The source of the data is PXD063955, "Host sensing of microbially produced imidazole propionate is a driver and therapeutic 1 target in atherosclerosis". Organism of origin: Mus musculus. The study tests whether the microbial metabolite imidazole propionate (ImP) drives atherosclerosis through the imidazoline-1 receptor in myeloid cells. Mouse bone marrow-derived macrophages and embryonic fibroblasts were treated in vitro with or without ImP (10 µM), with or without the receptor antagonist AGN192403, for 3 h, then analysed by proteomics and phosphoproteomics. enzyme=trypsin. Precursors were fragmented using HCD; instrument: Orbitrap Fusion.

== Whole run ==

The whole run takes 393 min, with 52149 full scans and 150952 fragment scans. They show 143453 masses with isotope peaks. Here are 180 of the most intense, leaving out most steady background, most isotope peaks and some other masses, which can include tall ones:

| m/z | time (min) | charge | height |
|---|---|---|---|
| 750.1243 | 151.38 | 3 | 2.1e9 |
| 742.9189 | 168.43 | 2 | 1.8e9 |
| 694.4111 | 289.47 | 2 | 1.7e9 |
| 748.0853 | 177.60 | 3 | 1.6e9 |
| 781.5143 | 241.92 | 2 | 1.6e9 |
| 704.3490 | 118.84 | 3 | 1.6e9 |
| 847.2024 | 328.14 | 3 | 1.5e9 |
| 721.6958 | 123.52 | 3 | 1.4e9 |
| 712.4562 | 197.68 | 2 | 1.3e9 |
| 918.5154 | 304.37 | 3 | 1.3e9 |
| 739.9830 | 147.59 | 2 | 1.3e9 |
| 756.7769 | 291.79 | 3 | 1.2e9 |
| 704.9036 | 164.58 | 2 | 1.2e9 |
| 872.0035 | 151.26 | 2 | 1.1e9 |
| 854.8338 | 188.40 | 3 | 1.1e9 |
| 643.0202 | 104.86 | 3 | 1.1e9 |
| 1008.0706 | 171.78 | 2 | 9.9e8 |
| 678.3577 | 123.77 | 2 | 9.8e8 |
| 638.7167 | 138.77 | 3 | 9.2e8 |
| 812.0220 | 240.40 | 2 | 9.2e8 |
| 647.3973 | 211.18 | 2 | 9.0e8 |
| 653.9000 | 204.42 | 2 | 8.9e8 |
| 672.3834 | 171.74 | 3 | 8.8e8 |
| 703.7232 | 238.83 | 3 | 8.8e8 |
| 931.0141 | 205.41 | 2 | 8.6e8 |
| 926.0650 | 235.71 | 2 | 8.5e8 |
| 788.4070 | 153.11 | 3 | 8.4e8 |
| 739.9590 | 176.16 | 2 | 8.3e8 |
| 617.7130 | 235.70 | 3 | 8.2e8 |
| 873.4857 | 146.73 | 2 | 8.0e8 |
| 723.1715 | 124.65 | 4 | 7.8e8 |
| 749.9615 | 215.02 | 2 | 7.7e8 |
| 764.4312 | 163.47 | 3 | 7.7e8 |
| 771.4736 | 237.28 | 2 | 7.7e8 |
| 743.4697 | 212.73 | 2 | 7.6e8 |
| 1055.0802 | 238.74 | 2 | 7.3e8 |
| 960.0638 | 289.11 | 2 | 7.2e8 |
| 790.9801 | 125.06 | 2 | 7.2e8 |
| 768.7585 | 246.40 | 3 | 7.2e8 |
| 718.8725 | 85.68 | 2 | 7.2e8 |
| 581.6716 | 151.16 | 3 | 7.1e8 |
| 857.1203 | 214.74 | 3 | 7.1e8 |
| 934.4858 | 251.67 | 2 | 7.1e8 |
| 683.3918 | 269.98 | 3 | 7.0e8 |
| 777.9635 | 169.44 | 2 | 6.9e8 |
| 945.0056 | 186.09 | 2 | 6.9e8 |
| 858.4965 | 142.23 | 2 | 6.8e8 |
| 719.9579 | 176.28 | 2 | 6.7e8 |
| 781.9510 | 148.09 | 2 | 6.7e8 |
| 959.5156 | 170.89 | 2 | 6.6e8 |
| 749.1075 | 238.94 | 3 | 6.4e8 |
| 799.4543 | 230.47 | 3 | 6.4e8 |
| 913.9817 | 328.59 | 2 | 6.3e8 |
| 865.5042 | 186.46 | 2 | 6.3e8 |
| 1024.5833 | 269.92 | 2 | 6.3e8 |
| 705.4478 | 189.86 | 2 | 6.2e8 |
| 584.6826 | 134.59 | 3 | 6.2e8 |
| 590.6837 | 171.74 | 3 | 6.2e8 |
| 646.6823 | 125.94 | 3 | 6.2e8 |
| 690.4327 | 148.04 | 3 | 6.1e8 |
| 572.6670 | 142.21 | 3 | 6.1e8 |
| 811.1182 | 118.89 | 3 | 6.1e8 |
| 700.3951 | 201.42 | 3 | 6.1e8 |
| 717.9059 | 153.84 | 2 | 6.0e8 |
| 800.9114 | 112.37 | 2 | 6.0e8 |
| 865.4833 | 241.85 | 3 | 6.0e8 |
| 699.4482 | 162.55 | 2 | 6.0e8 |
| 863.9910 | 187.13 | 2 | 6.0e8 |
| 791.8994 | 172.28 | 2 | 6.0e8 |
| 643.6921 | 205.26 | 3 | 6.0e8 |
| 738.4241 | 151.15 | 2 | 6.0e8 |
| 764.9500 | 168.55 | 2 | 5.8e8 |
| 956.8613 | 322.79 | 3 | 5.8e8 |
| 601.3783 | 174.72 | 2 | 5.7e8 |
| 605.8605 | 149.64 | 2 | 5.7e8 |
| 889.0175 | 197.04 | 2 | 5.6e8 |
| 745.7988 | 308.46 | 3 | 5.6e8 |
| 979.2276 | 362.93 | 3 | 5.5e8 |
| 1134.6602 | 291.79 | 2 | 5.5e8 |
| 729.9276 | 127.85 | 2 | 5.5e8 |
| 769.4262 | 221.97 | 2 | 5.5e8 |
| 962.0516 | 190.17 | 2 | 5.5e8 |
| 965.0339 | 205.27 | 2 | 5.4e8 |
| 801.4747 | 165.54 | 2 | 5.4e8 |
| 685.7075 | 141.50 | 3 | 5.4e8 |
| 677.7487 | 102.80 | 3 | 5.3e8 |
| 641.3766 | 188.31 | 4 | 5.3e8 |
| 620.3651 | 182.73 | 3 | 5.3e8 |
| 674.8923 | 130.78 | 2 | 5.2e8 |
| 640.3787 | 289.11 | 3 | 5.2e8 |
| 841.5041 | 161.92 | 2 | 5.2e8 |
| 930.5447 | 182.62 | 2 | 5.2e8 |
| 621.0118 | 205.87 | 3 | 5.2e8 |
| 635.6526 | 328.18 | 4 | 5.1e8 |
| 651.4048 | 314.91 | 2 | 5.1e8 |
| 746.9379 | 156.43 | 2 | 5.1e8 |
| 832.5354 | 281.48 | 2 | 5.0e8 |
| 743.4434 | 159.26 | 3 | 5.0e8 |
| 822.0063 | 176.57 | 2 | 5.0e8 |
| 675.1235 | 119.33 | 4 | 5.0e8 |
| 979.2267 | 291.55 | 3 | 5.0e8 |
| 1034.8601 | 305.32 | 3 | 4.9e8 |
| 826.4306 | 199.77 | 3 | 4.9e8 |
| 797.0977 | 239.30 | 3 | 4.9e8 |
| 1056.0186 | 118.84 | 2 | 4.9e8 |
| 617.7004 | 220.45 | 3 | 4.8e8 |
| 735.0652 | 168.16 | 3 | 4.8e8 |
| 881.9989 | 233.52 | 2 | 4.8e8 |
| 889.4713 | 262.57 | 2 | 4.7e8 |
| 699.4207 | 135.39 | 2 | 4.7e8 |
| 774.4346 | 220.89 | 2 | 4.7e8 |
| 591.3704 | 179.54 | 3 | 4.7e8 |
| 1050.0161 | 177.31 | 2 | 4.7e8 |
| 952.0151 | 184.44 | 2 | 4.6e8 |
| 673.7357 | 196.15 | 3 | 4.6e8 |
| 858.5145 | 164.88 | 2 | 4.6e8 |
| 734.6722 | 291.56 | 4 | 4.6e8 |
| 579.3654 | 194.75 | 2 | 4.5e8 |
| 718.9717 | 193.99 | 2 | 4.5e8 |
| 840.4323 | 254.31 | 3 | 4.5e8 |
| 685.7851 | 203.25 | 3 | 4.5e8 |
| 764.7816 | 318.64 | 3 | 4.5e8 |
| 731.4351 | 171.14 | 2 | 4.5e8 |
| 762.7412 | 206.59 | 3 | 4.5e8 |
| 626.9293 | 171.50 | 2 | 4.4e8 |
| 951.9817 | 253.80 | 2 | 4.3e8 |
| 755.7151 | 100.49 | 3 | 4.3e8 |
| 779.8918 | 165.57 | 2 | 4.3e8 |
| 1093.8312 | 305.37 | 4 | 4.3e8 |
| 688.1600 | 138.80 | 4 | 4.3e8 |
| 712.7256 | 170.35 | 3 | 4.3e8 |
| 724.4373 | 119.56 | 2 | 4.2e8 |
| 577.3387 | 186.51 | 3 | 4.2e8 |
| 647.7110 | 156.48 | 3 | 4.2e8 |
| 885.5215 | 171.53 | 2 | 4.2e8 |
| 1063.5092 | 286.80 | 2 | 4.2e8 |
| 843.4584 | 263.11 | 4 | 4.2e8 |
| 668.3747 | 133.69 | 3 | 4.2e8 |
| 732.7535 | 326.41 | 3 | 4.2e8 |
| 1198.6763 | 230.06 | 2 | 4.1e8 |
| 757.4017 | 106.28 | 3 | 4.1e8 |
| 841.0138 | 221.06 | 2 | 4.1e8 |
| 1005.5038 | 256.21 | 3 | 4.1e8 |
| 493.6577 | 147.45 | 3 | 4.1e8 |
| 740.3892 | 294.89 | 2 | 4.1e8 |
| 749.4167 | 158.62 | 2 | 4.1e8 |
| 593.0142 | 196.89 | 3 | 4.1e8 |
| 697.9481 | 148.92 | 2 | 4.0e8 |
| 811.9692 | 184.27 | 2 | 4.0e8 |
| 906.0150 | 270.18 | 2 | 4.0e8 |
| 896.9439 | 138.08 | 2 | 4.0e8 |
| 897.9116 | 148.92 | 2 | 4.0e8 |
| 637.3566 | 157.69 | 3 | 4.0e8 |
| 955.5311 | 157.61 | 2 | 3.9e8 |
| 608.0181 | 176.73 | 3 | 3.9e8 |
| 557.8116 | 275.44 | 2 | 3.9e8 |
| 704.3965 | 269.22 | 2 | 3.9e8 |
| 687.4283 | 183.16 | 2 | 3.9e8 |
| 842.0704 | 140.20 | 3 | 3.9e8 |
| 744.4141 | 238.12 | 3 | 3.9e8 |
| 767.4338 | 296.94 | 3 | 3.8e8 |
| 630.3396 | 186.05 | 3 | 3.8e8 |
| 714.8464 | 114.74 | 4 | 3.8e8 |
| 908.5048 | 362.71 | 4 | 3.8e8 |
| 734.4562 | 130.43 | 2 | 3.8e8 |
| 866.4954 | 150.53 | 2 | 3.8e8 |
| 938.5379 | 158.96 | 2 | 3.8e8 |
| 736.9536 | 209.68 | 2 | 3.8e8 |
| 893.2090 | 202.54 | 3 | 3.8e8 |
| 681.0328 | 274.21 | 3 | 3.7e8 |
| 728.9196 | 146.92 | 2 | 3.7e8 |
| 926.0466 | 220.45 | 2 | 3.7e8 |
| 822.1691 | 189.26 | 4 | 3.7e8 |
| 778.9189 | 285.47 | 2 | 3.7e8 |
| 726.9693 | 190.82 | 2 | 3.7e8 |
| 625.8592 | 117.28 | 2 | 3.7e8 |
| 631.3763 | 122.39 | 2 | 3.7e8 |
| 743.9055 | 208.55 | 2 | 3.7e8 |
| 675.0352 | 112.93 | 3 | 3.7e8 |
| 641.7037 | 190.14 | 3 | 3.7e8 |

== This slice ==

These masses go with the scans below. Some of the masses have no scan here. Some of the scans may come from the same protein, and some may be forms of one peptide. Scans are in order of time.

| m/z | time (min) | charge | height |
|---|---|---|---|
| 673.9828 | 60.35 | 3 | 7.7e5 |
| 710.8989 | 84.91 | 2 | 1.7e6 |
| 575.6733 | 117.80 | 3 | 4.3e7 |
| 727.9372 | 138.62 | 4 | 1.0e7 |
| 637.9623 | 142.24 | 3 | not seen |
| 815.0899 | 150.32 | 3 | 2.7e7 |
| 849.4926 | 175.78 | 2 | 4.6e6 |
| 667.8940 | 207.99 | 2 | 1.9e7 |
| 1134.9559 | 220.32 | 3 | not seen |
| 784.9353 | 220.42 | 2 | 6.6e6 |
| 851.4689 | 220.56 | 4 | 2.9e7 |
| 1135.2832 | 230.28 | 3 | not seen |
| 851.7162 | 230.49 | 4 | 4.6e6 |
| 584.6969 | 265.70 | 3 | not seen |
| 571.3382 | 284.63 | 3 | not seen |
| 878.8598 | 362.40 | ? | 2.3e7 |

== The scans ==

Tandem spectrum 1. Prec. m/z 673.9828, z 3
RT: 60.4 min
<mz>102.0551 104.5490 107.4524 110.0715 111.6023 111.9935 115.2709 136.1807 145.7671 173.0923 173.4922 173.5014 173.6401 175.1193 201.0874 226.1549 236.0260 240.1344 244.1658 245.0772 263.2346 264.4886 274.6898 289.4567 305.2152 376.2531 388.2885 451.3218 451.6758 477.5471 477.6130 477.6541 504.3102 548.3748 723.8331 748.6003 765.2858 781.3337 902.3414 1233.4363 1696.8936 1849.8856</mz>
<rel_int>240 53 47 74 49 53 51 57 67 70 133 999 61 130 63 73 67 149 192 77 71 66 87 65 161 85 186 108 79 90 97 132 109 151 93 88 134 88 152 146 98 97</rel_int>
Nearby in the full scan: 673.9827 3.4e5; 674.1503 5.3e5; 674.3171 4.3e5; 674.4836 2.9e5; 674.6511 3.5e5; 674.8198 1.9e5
Peaks accounted for:
ion	m/z
immonium E	102.0551
whole tag	305.2152
y(7)	902.3414
y(10)	1233.4363
y(6)	765.2858
y(1)	175.1193
b(2)	504.3102
b(1)	376.2531
y(7)^2+	451.6758
immonium H	110.0715
Peptide matches:
1. [+304.2071]-AQLGISEDHC[+57.0215]EGEDR (85%)
Source protein: Cytospin-A (Specc1l, Q2KN98)

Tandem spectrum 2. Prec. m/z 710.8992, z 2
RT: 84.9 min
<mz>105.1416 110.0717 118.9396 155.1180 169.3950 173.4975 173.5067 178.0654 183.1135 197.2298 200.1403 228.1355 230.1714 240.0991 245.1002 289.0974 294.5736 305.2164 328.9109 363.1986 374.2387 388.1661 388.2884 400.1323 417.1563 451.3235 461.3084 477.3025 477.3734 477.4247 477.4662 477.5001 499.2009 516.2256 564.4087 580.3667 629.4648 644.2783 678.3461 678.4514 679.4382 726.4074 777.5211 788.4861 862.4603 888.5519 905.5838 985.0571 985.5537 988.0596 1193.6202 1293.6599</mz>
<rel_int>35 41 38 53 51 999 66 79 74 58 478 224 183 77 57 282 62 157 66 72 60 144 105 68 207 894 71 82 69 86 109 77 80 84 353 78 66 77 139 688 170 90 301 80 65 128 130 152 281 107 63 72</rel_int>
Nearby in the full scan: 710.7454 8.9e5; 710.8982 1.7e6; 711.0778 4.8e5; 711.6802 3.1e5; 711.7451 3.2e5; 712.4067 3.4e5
Peaks accounted for:
ion	m/z
y(1)	451.3235
y(3)	678.4514
a(2)	200.1403
y(2)	564.4087
y(4)	777.5211
internal C[+57.0215]Q	289.0974
b(2)	228.1355
internal C[+57.0215]QQ	417.1563
whole tag	305.2164
b(3)	388.1661
y(5)	905.5838
y(5)-NH3	888.5519
b(4)	516.2256
b(4)-NH3	499.2009
Peptide matches:
1. NIC[+57.0215]QQVNIK[+304.2071] (99%)
Source protein: Eukaryotic translation initiation factor 3 subunit A (Eif3a, P23116)

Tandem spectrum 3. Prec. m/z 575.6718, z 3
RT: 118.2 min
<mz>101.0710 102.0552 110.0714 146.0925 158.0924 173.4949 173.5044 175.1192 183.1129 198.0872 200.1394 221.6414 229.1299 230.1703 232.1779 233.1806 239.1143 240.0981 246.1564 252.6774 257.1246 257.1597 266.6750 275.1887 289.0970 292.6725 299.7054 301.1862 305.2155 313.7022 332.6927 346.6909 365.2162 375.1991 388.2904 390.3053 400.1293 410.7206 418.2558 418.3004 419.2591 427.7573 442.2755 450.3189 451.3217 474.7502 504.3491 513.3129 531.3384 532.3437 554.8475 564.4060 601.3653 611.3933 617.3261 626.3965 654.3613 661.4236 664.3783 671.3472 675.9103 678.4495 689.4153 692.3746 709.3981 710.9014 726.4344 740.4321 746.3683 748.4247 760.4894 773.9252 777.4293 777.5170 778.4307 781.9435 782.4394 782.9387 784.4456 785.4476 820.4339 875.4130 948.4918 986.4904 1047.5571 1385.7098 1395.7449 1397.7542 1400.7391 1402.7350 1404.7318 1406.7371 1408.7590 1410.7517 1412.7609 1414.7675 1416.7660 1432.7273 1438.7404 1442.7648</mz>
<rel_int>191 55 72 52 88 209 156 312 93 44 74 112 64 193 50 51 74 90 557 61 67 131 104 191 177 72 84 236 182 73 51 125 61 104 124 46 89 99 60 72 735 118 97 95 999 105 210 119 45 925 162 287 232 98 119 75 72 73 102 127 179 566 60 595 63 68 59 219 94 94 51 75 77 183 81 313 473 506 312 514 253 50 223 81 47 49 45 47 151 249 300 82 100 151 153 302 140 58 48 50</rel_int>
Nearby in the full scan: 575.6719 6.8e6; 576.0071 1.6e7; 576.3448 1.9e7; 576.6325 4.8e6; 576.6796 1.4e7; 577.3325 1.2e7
Compared with scan 2, this peptide measures about 304.21 Da heavier. Recurring here: scan 2's y(1), y(2), y(3) and y(4). Moved by the same mass: scan 2's b(2) to 532.3437, b(3) to 692.3746, b(4) to 820.4339.
Peaks accounted for:
ion	m/z
y(1)	451.3217
b(2)	532.3437
b(1)	419.2591
b(3)	692.3746
y(3)	678.4495
y(2)	564.4060
b(4)	820.4339
b(5)	948.4918
a(2)	504.3491
immonium Q	101.0710
y(4)	777.5170
whole tag	305.2155
a(3)	664.3783
y(3)-NH3	661.4236
y(4)-NH3	760.4894
b(6)	1047.5571
Peptide matches:
1. [+304.2071]-NIC[+57.0215]QQVNIK[+304.2071] (99%)
Source protein: Eukaryotic translation initiation factor 3 subunit A (Eif3a, P23116)

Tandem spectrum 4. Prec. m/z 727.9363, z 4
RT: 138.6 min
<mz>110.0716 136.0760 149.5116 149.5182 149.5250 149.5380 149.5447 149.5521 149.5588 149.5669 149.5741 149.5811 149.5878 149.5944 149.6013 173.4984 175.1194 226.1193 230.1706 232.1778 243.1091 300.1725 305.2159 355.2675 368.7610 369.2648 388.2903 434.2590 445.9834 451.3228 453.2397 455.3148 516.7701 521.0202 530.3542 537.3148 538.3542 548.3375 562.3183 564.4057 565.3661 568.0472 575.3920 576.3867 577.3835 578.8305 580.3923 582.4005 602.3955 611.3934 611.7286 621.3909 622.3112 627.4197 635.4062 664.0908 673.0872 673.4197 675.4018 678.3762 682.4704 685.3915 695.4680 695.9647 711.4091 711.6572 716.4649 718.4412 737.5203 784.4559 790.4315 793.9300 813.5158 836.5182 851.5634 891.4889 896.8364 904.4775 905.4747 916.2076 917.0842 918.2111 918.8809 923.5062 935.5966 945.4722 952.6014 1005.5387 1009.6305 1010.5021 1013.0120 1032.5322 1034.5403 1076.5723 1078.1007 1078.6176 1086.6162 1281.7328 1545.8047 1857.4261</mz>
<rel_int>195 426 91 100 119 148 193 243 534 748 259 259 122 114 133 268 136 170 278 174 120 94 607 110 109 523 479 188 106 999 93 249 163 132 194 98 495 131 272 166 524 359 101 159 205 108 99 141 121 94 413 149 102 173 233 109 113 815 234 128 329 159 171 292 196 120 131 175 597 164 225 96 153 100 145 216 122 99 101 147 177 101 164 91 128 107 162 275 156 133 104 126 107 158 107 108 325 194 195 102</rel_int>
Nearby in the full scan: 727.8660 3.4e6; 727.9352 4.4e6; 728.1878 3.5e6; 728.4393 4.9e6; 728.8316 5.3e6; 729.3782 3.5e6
Peaks accounted for:
ion	m/z
y(1)	451.3228
b(10)^3+	673.4197
whole tag	305.2159
b(1)	737.5203
y(2)	565.3661
b(1)^2+	369.2648
immonium Y	136.0760
b(8)^3+	611.7286
b(7)^3+	568.0472
b(4)^2+	682.4704
y(13)^2+	1086.6162
y(5)	1005.5387
b(4)^3+	455.3148
b(9)^3+	635.4062
y(4)	891.4889
y(3)-NH3	711.4091
y(10)	1545.8047
b(6)^3+	530.3542
b(8)^2+	917.0842
internal PPK[+304.2071]	627.4197
b(9)^2+	952.6014
y(6)	1076.5723
b(10)^2+	1009.6305
b(7)^2+	851.5634
y(2)-NH3	548.3375
y(13)-NH3^2+	1078.1007
Peptide matches:
1. [+304.2071]-K[+304.2071]PPK[+304.2071]PQLMANYYNK[+304.2071] (99%)
Source protein: Eukaryotic translation initiation factor 3 subunit A (Eif3a, P23116)

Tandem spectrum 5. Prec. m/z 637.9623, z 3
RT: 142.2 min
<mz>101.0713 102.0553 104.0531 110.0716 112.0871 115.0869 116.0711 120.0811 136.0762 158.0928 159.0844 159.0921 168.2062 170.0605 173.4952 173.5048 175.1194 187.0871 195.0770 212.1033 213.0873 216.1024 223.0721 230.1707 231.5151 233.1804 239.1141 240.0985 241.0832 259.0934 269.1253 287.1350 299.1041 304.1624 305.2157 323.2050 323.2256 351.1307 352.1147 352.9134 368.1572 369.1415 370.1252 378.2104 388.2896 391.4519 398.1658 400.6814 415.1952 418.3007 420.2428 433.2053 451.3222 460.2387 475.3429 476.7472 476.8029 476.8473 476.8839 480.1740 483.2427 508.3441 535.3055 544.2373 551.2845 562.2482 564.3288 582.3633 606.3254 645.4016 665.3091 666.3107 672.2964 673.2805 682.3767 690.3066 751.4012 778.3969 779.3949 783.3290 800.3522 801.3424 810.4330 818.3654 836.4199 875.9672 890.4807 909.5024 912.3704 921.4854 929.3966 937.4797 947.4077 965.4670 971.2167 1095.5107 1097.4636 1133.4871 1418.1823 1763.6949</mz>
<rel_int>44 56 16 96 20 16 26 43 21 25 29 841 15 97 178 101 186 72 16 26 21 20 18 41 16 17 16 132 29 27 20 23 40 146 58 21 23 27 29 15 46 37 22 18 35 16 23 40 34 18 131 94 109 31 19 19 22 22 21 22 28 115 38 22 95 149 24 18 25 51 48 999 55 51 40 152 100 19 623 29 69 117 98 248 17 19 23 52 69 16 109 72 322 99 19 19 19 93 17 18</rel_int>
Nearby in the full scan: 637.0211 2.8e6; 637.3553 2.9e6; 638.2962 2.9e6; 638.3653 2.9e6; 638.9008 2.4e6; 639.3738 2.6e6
Peaks accounted for:
ion	m/z
b(3)	666.3107
immonium W	159.0921
b(4)	779.3949
y(7)	947.4077
y(6)	818.3654
y(1)	175.1194
y(5)	690.3066
y(4)	562.2482
y(2)	304.1624
b(1)	420.2428
y(6)-NH3	801.3424
y(7)-H2O	929.3966
a(4)	751.4012
b(5)	965.4670
b(2)	551.2845
y(3)	433.2053
y(8)	1133.4871
a(5)	937.4797
y(6)-H2O	800.3522
whole tag	305.2157
immonium E	102.0553
y(5)-H2O	672.2964
y(5)-NH3	673.2805
immonium Q	101.0713
y(6)-H2O^2+	400.6814
y(3)-H2O	415.1952
internal EE-H2O	241.0832
internal EE	259.0934
y(1)-NH3	158.0928
y(2)-NH3	287.1350
y(4)-H2O	544.2373
immonium R-NH3	112.0871
immonium M	104.0531
Peptide matches:
1. [+304.2071]-DMDLWEQQEEER (99%)
Source protein: Eukaryotic translation initiation factor 3 subunit A (Eif3a, P23116)

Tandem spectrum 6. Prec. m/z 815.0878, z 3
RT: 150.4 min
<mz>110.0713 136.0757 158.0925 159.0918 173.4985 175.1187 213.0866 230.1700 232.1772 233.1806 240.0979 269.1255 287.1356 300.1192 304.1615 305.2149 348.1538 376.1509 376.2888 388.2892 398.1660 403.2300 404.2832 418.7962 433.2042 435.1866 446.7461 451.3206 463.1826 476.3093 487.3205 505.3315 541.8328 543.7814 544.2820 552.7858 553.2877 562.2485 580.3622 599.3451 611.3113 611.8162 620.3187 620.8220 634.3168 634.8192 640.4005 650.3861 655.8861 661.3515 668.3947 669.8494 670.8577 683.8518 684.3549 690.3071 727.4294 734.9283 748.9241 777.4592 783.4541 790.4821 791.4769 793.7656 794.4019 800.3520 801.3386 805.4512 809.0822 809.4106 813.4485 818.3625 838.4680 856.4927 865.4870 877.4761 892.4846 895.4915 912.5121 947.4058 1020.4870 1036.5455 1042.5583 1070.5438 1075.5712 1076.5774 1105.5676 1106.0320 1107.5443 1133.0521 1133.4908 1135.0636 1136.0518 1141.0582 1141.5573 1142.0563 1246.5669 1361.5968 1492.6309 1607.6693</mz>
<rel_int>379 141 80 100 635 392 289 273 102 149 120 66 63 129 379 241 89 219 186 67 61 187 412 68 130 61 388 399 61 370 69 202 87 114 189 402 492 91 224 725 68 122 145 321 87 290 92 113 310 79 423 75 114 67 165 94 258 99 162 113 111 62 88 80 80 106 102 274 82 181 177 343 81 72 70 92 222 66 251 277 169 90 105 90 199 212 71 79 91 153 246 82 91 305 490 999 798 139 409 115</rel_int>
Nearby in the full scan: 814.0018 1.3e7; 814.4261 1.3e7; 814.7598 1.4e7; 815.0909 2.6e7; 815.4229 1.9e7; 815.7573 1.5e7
Relative to scan 5, this peptide measures about 531.38 Da heavier. The peaks in common include scan 5's y(1), y(2), y(3), y(4), y(5), y(6), y(7) and y(8).
Peaks accounted for:
ion	m/z
y(9)	1246.5669
b(5)^2+	599.3451
b(1)	404.2832
y(11)	1492.6309
y(1)	175.1187
y(2)	304.1615
b(3)^2+	476.3093
y(6)	818.3625
b(6)^2+	655.8861
y(7)	947.4058
y(8)	1133.4908
whole tag	305.2149
a(1)	376.2888
p-NH3^3+	809.4106
b(8)^2+	813.4485
y(13)^2+	1020.4870
b(7)^2+	748.9241
y(10)	1361.5968
y(3)	433.2042
y(12)	1607.6693
y(6)-H2O	800.3520
y(6)-NH3	801.3386
immonium W	159.0918
y(5)	690.3071
b(9)^2+	877.4761
y(4)	562.2485
b(12)^2+	1070.5438
b(4)^2+	541.8328
b(13)^2+	1135.0636
p-H2O^3+	809.0822
internal K[+304.2071]DMD	794.4019
y(1)-NH3	158.0925
b(2)^2+	418.7962
y(2)-NH3	287.1356
Peptide matches:
1. [+304.2071]-VK[+304.2071]DMDLWEQQEEER (99%)
Source protein: Eukaryotic translation initiation factor 3 subunit A (Eif3a, P23116)
Apparently also in the isolation window: [+304.2071]-VTYHSPDYVYGQFEK[+304.2071]/3 at m/z 814.43, with y(1) 451.3206, b(2) 505.3315, y(2) 580.3622, b(3) 668.3947, y(3) 727.4294, b(4) 805.4512, b(5) 892.4846, y(5) 912.5121, y(6) 1075.5712

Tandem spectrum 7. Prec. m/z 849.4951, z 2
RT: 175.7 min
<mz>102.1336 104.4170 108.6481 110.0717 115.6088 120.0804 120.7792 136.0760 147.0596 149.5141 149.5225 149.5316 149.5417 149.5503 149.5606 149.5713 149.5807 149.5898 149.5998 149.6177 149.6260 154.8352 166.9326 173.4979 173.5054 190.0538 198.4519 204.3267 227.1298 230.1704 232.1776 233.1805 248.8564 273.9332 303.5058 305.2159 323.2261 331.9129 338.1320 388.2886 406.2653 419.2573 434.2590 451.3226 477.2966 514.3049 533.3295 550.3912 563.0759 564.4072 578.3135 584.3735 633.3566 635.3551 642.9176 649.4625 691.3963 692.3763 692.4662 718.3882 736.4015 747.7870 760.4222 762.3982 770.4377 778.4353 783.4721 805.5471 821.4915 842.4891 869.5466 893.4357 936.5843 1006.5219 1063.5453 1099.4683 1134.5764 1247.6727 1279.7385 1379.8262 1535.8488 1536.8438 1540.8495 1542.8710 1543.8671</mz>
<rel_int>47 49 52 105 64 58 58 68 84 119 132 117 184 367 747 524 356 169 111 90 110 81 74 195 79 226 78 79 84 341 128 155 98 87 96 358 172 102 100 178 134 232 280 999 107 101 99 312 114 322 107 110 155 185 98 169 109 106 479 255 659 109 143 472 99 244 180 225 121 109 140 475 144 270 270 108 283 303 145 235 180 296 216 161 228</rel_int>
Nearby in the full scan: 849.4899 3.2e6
Peaks accounted for:
ion	m/z
y(1)	451.3226
y(4)	692.4662
b(5)	893.4357
b(4)	762.3982
whole tag	305.2159
y(2)	564.4072
b(9)	1247.6727
b(8)	1134.5764
b(1)	434.2590
b(6)	1006.5219
b(7)	1063.5453
y(5)	805.5471
b(3)	633.3566
y(6)	936.5843
a(1)	406.2653
a(2)	477.2966
Peptide matches:
1. [+304.2071]-EAQEMIGALK[+304.2071] (99%)
Source protein: Cytospin-A (Specc1l, Q2KN98)

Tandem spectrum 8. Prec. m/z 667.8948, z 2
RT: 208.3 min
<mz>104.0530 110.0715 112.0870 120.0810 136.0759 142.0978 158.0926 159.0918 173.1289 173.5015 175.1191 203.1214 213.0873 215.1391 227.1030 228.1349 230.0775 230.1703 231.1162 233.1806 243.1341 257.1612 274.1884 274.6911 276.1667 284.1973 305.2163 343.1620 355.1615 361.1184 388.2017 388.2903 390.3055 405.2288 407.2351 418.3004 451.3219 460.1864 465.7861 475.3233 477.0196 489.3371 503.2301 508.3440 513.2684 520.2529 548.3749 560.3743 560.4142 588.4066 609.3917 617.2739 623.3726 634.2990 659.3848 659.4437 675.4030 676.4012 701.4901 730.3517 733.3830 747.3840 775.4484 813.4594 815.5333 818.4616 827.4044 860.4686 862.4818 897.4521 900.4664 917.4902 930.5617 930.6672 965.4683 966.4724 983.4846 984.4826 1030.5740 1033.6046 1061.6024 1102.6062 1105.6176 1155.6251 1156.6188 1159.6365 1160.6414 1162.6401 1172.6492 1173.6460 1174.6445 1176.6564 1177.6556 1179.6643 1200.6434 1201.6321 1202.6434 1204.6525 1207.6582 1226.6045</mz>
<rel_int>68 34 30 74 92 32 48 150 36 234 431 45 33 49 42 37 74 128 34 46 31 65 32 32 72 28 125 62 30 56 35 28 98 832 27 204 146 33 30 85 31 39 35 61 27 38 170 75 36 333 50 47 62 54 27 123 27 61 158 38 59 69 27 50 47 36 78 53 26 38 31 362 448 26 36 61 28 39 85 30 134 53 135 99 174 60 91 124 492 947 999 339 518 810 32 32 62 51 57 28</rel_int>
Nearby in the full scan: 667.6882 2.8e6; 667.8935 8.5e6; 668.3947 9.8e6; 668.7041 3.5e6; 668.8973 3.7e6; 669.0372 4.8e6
Peaks accounted for:
ion	m/z
y(3)	405.2288
b(6)	930.5617
y(1)	175.1191
y(8)	917.4902
b(3)	588.4066
b(1)	418.3004
b(4)	701.4901
b(7)	1061.6024
whole tag	305.2163
a(1)	390.3055
b(2)	475.3233
y(6)	747.3840
immonium M	104.0530
y(2)-NH3	257.1612
internal IND	343.1620
internal NDM	361.1184
y(5)	634.2990
y(7)	860.4686
y(1)-NH3	158.0926
y(5)-NH3	617.2739
b(5)	815.5333
y(6)-NH3	730.3517
y(4)	520.2529
a(3)	560.4142
y(4)-NH3	503.2301
y(3)-NH3	388.2017
internal NDMV	460.1864
y(2)	274.1884
y(8)-NH3	900.4664
a(7)	1033.6046
immonium R-NH3	112.0870
internal GLI	284.1973
p-NH3^2+	659.3848
Peptide matches:
1. [+304.2071]-IGLINDMVR (99%)
Source protein: Eukaryotic translation initiation factor 3 subunit A (Eif3a, P23116)

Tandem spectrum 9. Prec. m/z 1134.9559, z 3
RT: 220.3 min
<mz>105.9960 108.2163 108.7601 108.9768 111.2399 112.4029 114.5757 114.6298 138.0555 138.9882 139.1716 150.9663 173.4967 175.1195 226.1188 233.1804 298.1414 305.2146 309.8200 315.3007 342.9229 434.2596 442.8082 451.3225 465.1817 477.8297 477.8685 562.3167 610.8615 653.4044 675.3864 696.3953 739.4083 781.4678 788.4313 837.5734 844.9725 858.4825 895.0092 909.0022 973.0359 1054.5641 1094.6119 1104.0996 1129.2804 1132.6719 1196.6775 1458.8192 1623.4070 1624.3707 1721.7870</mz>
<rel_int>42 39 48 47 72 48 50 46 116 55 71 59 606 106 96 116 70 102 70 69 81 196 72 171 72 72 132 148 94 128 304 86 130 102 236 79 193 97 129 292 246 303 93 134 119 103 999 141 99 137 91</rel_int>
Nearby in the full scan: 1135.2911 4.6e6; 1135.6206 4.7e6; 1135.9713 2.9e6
Peaks accounted for:
ion	m/z
y(10)	1196.6775
b(6)^2+	675.3864
b(12)^2+	1054.5641
b(10)^2+	909.0022
b(11)^2+	973.0359
b(8)^2+	788.4313
b(1)	434.2596
b(9)^2+	844.9725
b(2)	562.3167
y(12)	1458.8192
b(13)^2+	1104.0996
p-NH3^3+	1129.2804
y(1)	175.1195
whole tag	305.2146
y(7)	858.4825
internal QP	226.1188
b(5)^2+	610.8615
Peptide matches:
1. [+304.2071]-EQPEK[+304.2071]EPELQQYVPQLQNNTILR (99%)
Source protein: Eukaryotic translation initiation factor 3 subunit A (Eif3a, P23116)

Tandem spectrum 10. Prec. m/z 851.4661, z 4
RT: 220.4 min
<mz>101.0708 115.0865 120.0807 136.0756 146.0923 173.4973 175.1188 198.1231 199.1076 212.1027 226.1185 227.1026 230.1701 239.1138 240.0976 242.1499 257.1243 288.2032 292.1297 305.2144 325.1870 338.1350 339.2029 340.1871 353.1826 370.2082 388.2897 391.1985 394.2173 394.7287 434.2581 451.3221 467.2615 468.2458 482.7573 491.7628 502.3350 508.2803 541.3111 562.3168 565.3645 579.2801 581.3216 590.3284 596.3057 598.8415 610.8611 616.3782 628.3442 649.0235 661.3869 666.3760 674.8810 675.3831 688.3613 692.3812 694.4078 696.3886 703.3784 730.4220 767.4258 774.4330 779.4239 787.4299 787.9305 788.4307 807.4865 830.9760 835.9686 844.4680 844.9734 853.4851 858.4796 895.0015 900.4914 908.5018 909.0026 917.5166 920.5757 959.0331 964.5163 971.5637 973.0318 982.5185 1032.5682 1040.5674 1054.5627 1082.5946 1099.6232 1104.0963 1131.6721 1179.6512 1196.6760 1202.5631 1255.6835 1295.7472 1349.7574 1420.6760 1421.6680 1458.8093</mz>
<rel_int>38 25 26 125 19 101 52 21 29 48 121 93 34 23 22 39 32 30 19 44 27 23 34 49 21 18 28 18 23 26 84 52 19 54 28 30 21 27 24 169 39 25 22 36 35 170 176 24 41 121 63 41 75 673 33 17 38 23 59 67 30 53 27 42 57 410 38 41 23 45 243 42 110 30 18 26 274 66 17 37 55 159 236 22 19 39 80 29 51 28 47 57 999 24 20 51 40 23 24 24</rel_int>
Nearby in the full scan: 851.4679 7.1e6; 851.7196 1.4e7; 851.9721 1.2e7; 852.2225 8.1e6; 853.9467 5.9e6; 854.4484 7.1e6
Same neutral mass as scan 9, in a different charge state and at about the same time. The peaks in common include that scan's b(10)^2+, b(11)^2+, b(12)^2+, b(13)^2+, y(1), y(7), y(10) and y(12).
Peaks accounted for:
ion	m/z
y(10)	1196.6760
b(6)^2+	675.3831
b(8)^2+	788.4307
b(10)^2+	909.0026
b(9)^2+	844.9734
b(11)^2+	973.0318
b(5)^2+	610.8611
y(10)^2+	598.8415
b(2)	562.3168
y(8)	971.5637
immonium Y	136.0756
internal QP	226.1185
y(7)	858.4796
internal PE	227.1026
b(1)	434.2581
b(12)^2+	1054.5627
y(6)	730.4220
y(10)-NH3	1179.6512
b(11)-NH3^2+	964.5163
internal PELQ	468.2458
y(1)	175.1188
y(9)	1099.6232
y(11)	1295.7472
internal PEL	340.1871
whole tag	305.2144
b(6)-H2O^2+	666.3760
b(6)	1349.7574
internal LQ	242.1499
immonium Q	101.0708
y(10)-NH3^2+	590.3284
internal PELQQ	596.3057
internal PQL	339.2029
internal QQ	257.1243
y(2)	288.2032
internal PE-CO	199.1076
y(9)-NH3	1082.5946
b(13)^2+	1104.0963
b(8)-H2O^2+	779.4239
internal VPQ	325.1870
y(5)	616.3782
y(9)-H2O^2+	541.3111
y(12)	1458.8093
b(9)-H2O^2+	835.9686
internal QP-CO	198.1231
y(4)	502.3350
internal QY	292.1297
internal PQLQ	467.2615
b(10)-NH3^2+	900.4914
internal QYV	391.1985
internal LQQ	370.2082
Peptide matches:
1. [+304.2071]-EQPEK[+304.2071]EPELQQYVPQLQNNTILR (99%)
Source protein: Eukaryotic translation initiation factor 3 subunit A (Eif3a, P23116)

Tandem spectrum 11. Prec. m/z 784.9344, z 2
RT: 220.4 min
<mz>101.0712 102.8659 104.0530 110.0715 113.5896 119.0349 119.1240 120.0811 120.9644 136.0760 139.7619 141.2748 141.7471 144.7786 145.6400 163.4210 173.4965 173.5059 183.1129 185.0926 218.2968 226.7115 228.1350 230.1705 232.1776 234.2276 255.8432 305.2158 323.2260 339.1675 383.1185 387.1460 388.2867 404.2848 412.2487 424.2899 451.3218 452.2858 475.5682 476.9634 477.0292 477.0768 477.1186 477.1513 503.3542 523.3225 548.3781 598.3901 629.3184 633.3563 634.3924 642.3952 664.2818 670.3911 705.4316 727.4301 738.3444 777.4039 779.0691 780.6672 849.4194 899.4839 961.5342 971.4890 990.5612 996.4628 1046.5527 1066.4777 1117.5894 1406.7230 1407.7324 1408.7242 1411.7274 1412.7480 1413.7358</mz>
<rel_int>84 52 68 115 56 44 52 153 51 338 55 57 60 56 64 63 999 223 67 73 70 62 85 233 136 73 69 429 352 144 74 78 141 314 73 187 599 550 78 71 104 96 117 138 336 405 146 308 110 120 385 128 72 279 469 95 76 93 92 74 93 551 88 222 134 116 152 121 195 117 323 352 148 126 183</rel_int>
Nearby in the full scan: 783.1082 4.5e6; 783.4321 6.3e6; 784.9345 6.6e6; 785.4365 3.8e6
Peaks accounted for:
ion	m/z
y(1)	451.3218
b(1)	452.2858
whole tag	305.2158
b(2)	523.3225
y(2)	598.3901
b(6)	971.4890
y(7)	1117.5894
a(1)	424.2899
immonium F	120.0811
y(6)	1046.5527
immonium M	104.0530
Peptide matches:
1. [+304.2071]-FADTMTFK[+304.2071] (90%)
Source protein: UDP-glucuronosyltransferase (Ugt1a8, D3Z748)

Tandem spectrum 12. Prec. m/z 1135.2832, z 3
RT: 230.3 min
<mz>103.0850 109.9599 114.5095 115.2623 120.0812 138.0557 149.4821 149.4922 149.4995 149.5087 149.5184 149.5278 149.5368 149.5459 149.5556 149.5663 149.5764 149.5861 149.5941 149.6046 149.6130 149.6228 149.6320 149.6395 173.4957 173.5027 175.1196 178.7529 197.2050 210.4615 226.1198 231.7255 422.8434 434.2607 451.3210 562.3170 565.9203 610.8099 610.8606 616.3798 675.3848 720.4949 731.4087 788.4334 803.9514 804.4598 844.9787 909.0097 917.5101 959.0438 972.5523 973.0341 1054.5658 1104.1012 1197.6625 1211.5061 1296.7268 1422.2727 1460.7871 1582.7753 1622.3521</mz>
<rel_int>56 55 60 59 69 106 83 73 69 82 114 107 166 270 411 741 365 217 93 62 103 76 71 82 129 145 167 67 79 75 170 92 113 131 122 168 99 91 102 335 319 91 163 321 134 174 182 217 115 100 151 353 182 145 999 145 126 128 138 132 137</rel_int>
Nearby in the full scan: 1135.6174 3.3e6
Compared with scan 9, the neutral mass is about 0.98 Da heavier. Recurring here: scan 9's b(6)^2+, b(8)^2+, b(9)^2+, b(10)^2+, b(11)^2+, b(12)^2+, b(13)^2+ and y(1). Shifted by that mass: that scan's y(10) to 1197.6625.
Peaks accounted for:
ion	m/z
y(10)	1197.6625
b(11)^2+	973.0341
y(5)	616.3798
b(8)^2+	788.4334
b(6)^2+	675.3848
b(10)^2+	909.0097
b(9)^2+	844.9787
b(12)^2+	1054.5658
internal QP	226.1198
b(2)	562.3170
y(1)	175.1196
y(6)	731.4087
y(8)	972.5523
b(13)^2+	1104.1012
b(1)	434.2607
y(11)	1296.7268
b(5)^2+	610.8606
Peptide matches:
1. [+304.2071]-EQPEK[+304.2071]EPELQQYVPQLQN[+0.9840]NTILR (95%)
Source protein: Eukaryotic translation initiation factor 3 subunit A (Eif3a, P23116)

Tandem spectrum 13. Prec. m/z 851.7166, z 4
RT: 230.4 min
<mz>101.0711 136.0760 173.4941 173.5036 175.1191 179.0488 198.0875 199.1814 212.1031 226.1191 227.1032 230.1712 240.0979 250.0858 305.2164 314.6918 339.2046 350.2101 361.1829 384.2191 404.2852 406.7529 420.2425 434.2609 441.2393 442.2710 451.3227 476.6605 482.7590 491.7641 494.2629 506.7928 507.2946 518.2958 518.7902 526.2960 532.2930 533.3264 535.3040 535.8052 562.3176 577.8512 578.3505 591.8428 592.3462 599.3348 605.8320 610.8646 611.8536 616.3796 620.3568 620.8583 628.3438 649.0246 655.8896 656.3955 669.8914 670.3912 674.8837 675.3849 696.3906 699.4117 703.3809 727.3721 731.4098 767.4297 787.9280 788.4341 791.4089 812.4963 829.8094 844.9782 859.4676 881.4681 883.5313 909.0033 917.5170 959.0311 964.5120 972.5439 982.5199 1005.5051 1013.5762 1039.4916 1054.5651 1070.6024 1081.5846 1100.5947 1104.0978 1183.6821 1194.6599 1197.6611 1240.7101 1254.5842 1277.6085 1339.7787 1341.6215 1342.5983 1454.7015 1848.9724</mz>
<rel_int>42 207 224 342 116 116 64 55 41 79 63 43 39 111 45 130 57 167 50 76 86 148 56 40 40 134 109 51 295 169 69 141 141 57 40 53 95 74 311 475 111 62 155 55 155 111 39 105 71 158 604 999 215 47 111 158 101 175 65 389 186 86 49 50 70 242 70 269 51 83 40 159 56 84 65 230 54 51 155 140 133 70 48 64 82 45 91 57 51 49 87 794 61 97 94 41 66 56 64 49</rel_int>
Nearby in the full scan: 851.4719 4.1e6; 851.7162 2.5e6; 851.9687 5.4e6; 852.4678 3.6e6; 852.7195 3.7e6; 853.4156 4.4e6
Same neutral mass as scan 12, at another charge and at about the same time. The peaks in common include scan 12's b(10)^2+, b(12)^2+, b(13)^2+, y(1), y(5), y(6), y(8) and y(10).
Peaks accounted for:
ion	m/z
y(10)	1197.6611
b(6)^2+	675.3849
b(8)^2+	788.4341
b(10)^2+	909.0033
immonium Y	136.0760
b(9)^2+	844.9782
y(5)	616.3796
b(11)-NH3^2+	964.5120
y(8)	972.5439
internal NTIL	442.2710
y(1)	175.1191
y(10)^2+	599.3348
b(2)	562.3176
b(5)^2+	610.8646
b(12)^2+	1054.5651
y(6)	731.4098
internal PQL	339.2046
y(7)	859.4676
b(13)^2+	1104.0978
whole tag	305.2164
immonium Q	101.0711
b(1)	434.2609
Peptide matches:
1. [+304.2071]-EQPEK[+304.2071]EPELQQYVPQLQN[+0.9840]NTILR (95%)
Source protein: Eukaryotic translation initiation factor 3 subunit A (Eif3a, P23116)

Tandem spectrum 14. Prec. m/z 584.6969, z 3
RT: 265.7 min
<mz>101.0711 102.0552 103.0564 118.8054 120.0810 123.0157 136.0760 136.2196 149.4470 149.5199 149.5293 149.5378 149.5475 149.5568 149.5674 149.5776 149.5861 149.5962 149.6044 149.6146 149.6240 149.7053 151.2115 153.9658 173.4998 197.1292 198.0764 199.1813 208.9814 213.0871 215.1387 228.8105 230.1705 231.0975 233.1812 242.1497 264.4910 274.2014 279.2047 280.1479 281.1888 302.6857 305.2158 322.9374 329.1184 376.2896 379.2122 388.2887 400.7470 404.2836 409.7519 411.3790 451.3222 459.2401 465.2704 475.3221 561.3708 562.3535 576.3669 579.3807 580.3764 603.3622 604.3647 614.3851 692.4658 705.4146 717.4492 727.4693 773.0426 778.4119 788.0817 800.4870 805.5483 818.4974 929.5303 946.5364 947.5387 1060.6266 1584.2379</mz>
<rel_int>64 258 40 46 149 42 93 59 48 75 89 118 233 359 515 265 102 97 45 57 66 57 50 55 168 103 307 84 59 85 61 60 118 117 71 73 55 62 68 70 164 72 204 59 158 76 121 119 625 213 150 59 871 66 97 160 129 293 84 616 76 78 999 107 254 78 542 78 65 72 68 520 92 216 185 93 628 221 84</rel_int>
Peaks accounted for:
ion	m/z
b(3)	604.3647
y(1)	451.3222
b(6)	947.5387
y(2)	579.3807
b(4)	717.4492
b(5)-H2O	800.4870
y(2)-NH3	562.3535
immonium E	102.0552
y(3)	692.4658
b(7)	1060.6266
b(5)	818.4974
b(1)	404.2836
whole tag	305.2158
b(6)-H2O	929.5303
b(2)	475.3221
y(2)-H2O	561.3708
internal TE	231.0975
internal IT-H2O	197.1292
y(4)	805.5483
internal TE-H2O	213.0871
a(3)	576.3669
a(1)	376.2896
internal IQ	242.1497
immonium Q	101.0711
internal IT	215.1387
Peptide matches:
1. [+304.2071]-VAEITELIQK[+304.2071] (99%)
Source protein: Exosome complex component RRP45 (Exosc9, Q9JHI7)

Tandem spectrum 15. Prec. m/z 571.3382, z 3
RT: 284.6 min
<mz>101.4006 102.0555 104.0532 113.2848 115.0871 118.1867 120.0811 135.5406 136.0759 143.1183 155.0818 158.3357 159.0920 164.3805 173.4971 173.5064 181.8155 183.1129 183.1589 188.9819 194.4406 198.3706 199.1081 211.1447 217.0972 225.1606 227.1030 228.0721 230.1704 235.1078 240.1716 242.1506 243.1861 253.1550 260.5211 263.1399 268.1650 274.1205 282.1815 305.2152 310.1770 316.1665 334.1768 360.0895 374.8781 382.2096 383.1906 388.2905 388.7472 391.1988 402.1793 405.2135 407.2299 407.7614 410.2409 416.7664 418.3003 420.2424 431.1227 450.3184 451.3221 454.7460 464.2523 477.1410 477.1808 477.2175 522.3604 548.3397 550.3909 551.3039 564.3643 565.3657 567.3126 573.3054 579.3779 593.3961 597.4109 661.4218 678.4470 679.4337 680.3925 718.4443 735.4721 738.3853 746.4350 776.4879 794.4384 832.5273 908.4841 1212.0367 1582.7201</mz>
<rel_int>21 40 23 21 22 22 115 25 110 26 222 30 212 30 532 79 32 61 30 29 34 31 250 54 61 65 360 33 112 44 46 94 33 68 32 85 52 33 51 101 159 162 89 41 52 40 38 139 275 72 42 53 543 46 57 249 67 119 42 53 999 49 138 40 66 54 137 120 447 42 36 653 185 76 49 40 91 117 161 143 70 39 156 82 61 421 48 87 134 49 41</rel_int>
Peaks accounted for:
ion	m/z
y(1)	451.3221
y(2)	550.3909
y(4)	776.4879
y(4)^2+	388.7472
b(3)-H2O	316.1665
y(3)	679.4337
y(3)-H2O	661.4218
immonium F	120.0811
immonium Y	136.0759
whole tag	305.2152
b(3)	334.1768
b(6)	738.3853
internal QYV	391.1988
b(2)-H2O	217.0972
internal LQY	405.2135
b(2)	235.1078
immonium E	102.0555
Peptide matches:
1. FSVLQYVVPEVK[+304.2071] (99%)
Source protein: Eukaryotic translation initiation factor 3 subunit A (Eif3a, P23116)

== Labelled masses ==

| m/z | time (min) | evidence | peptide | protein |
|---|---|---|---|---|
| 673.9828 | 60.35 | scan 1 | [+304.2071]-AQLGISEDHC[+57.0215]EGEDR | Specc1l |
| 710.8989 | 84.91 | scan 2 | NIC[+57.0215]QQVNIK[+304.2071] | Eif3a |
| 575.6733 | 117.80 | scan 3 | [+304.2071]-NIC[+57.0215]QQVNIK[+304.2071] | Eif3a |
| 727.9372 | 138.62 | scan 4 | [+304.2071]-K[+304.2071]PPK[+304.2071]PQLMANYYNK[+304.2071] | Eif3a |
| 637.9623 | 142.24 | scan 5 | [+304.2071]-DMDLWEQQEEER | Eif3a |
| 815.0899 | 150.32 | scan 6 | [+304.2071]-VK[+304.2071]DMDLWEQQEEER | Eif3a |
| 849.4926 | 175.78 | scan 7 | [+304.2071]-EAQEMIGALK[+304.2071] | Specc1l |
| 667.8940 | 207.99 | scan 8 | [+304.2071]-IGLINDMVR | Eif3a |
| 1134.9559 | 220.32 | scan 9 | [+304.2071]-EQPEK[+304.2071]EPELQQYVPQLQNNTILR | Eif3a |
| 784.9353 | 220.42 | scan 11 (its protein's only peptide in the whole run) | [+304.2071]-FADTMTFK[+304.2071] | Ugt1a8 (rests on one peptide) |
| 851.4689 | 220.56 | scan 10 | [+304.2071]-EQPEK[+304.2071]EPELQQYVPQLQNNTILR | Eif3a |
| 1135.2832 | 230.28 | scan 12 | [+304.2071]-EQPEK[+304.2071]EPELQQYVPQLQN[+0.9840]NTILR | Eif3a |
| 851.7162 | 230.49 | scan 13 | [+304.2071]-EQPEK[+304.2071]EPELQQYVPQLQN[+0.9840]NTILR | Eif3a |
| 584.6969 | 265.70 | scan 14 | [+304.2071]-VAEITELIQK[+304.2071] | Exosc9 |
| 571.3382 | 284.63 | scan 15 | FSVLQYVVPEVK[+304.2071] | Eif3a |
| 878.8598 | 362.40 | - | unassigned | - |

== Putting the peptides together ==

- Scans 1 and 7: 2 peptides of Cytospin-A (Specc1l, Q2KN98). These scans cover residues 211-225 and 530-539 of its 1118 residues.
- Scans 2, 3, 4, 5, 6, 8, 9, 10, 12, 13 and 15: 7 peptides of Eukaryotic translation initiation factor 3 subunit A (Eif3a, P23116). These scans cover residues 76-84, 265-278, 368-388, 416-438 and 719-732 of its 1344 residues.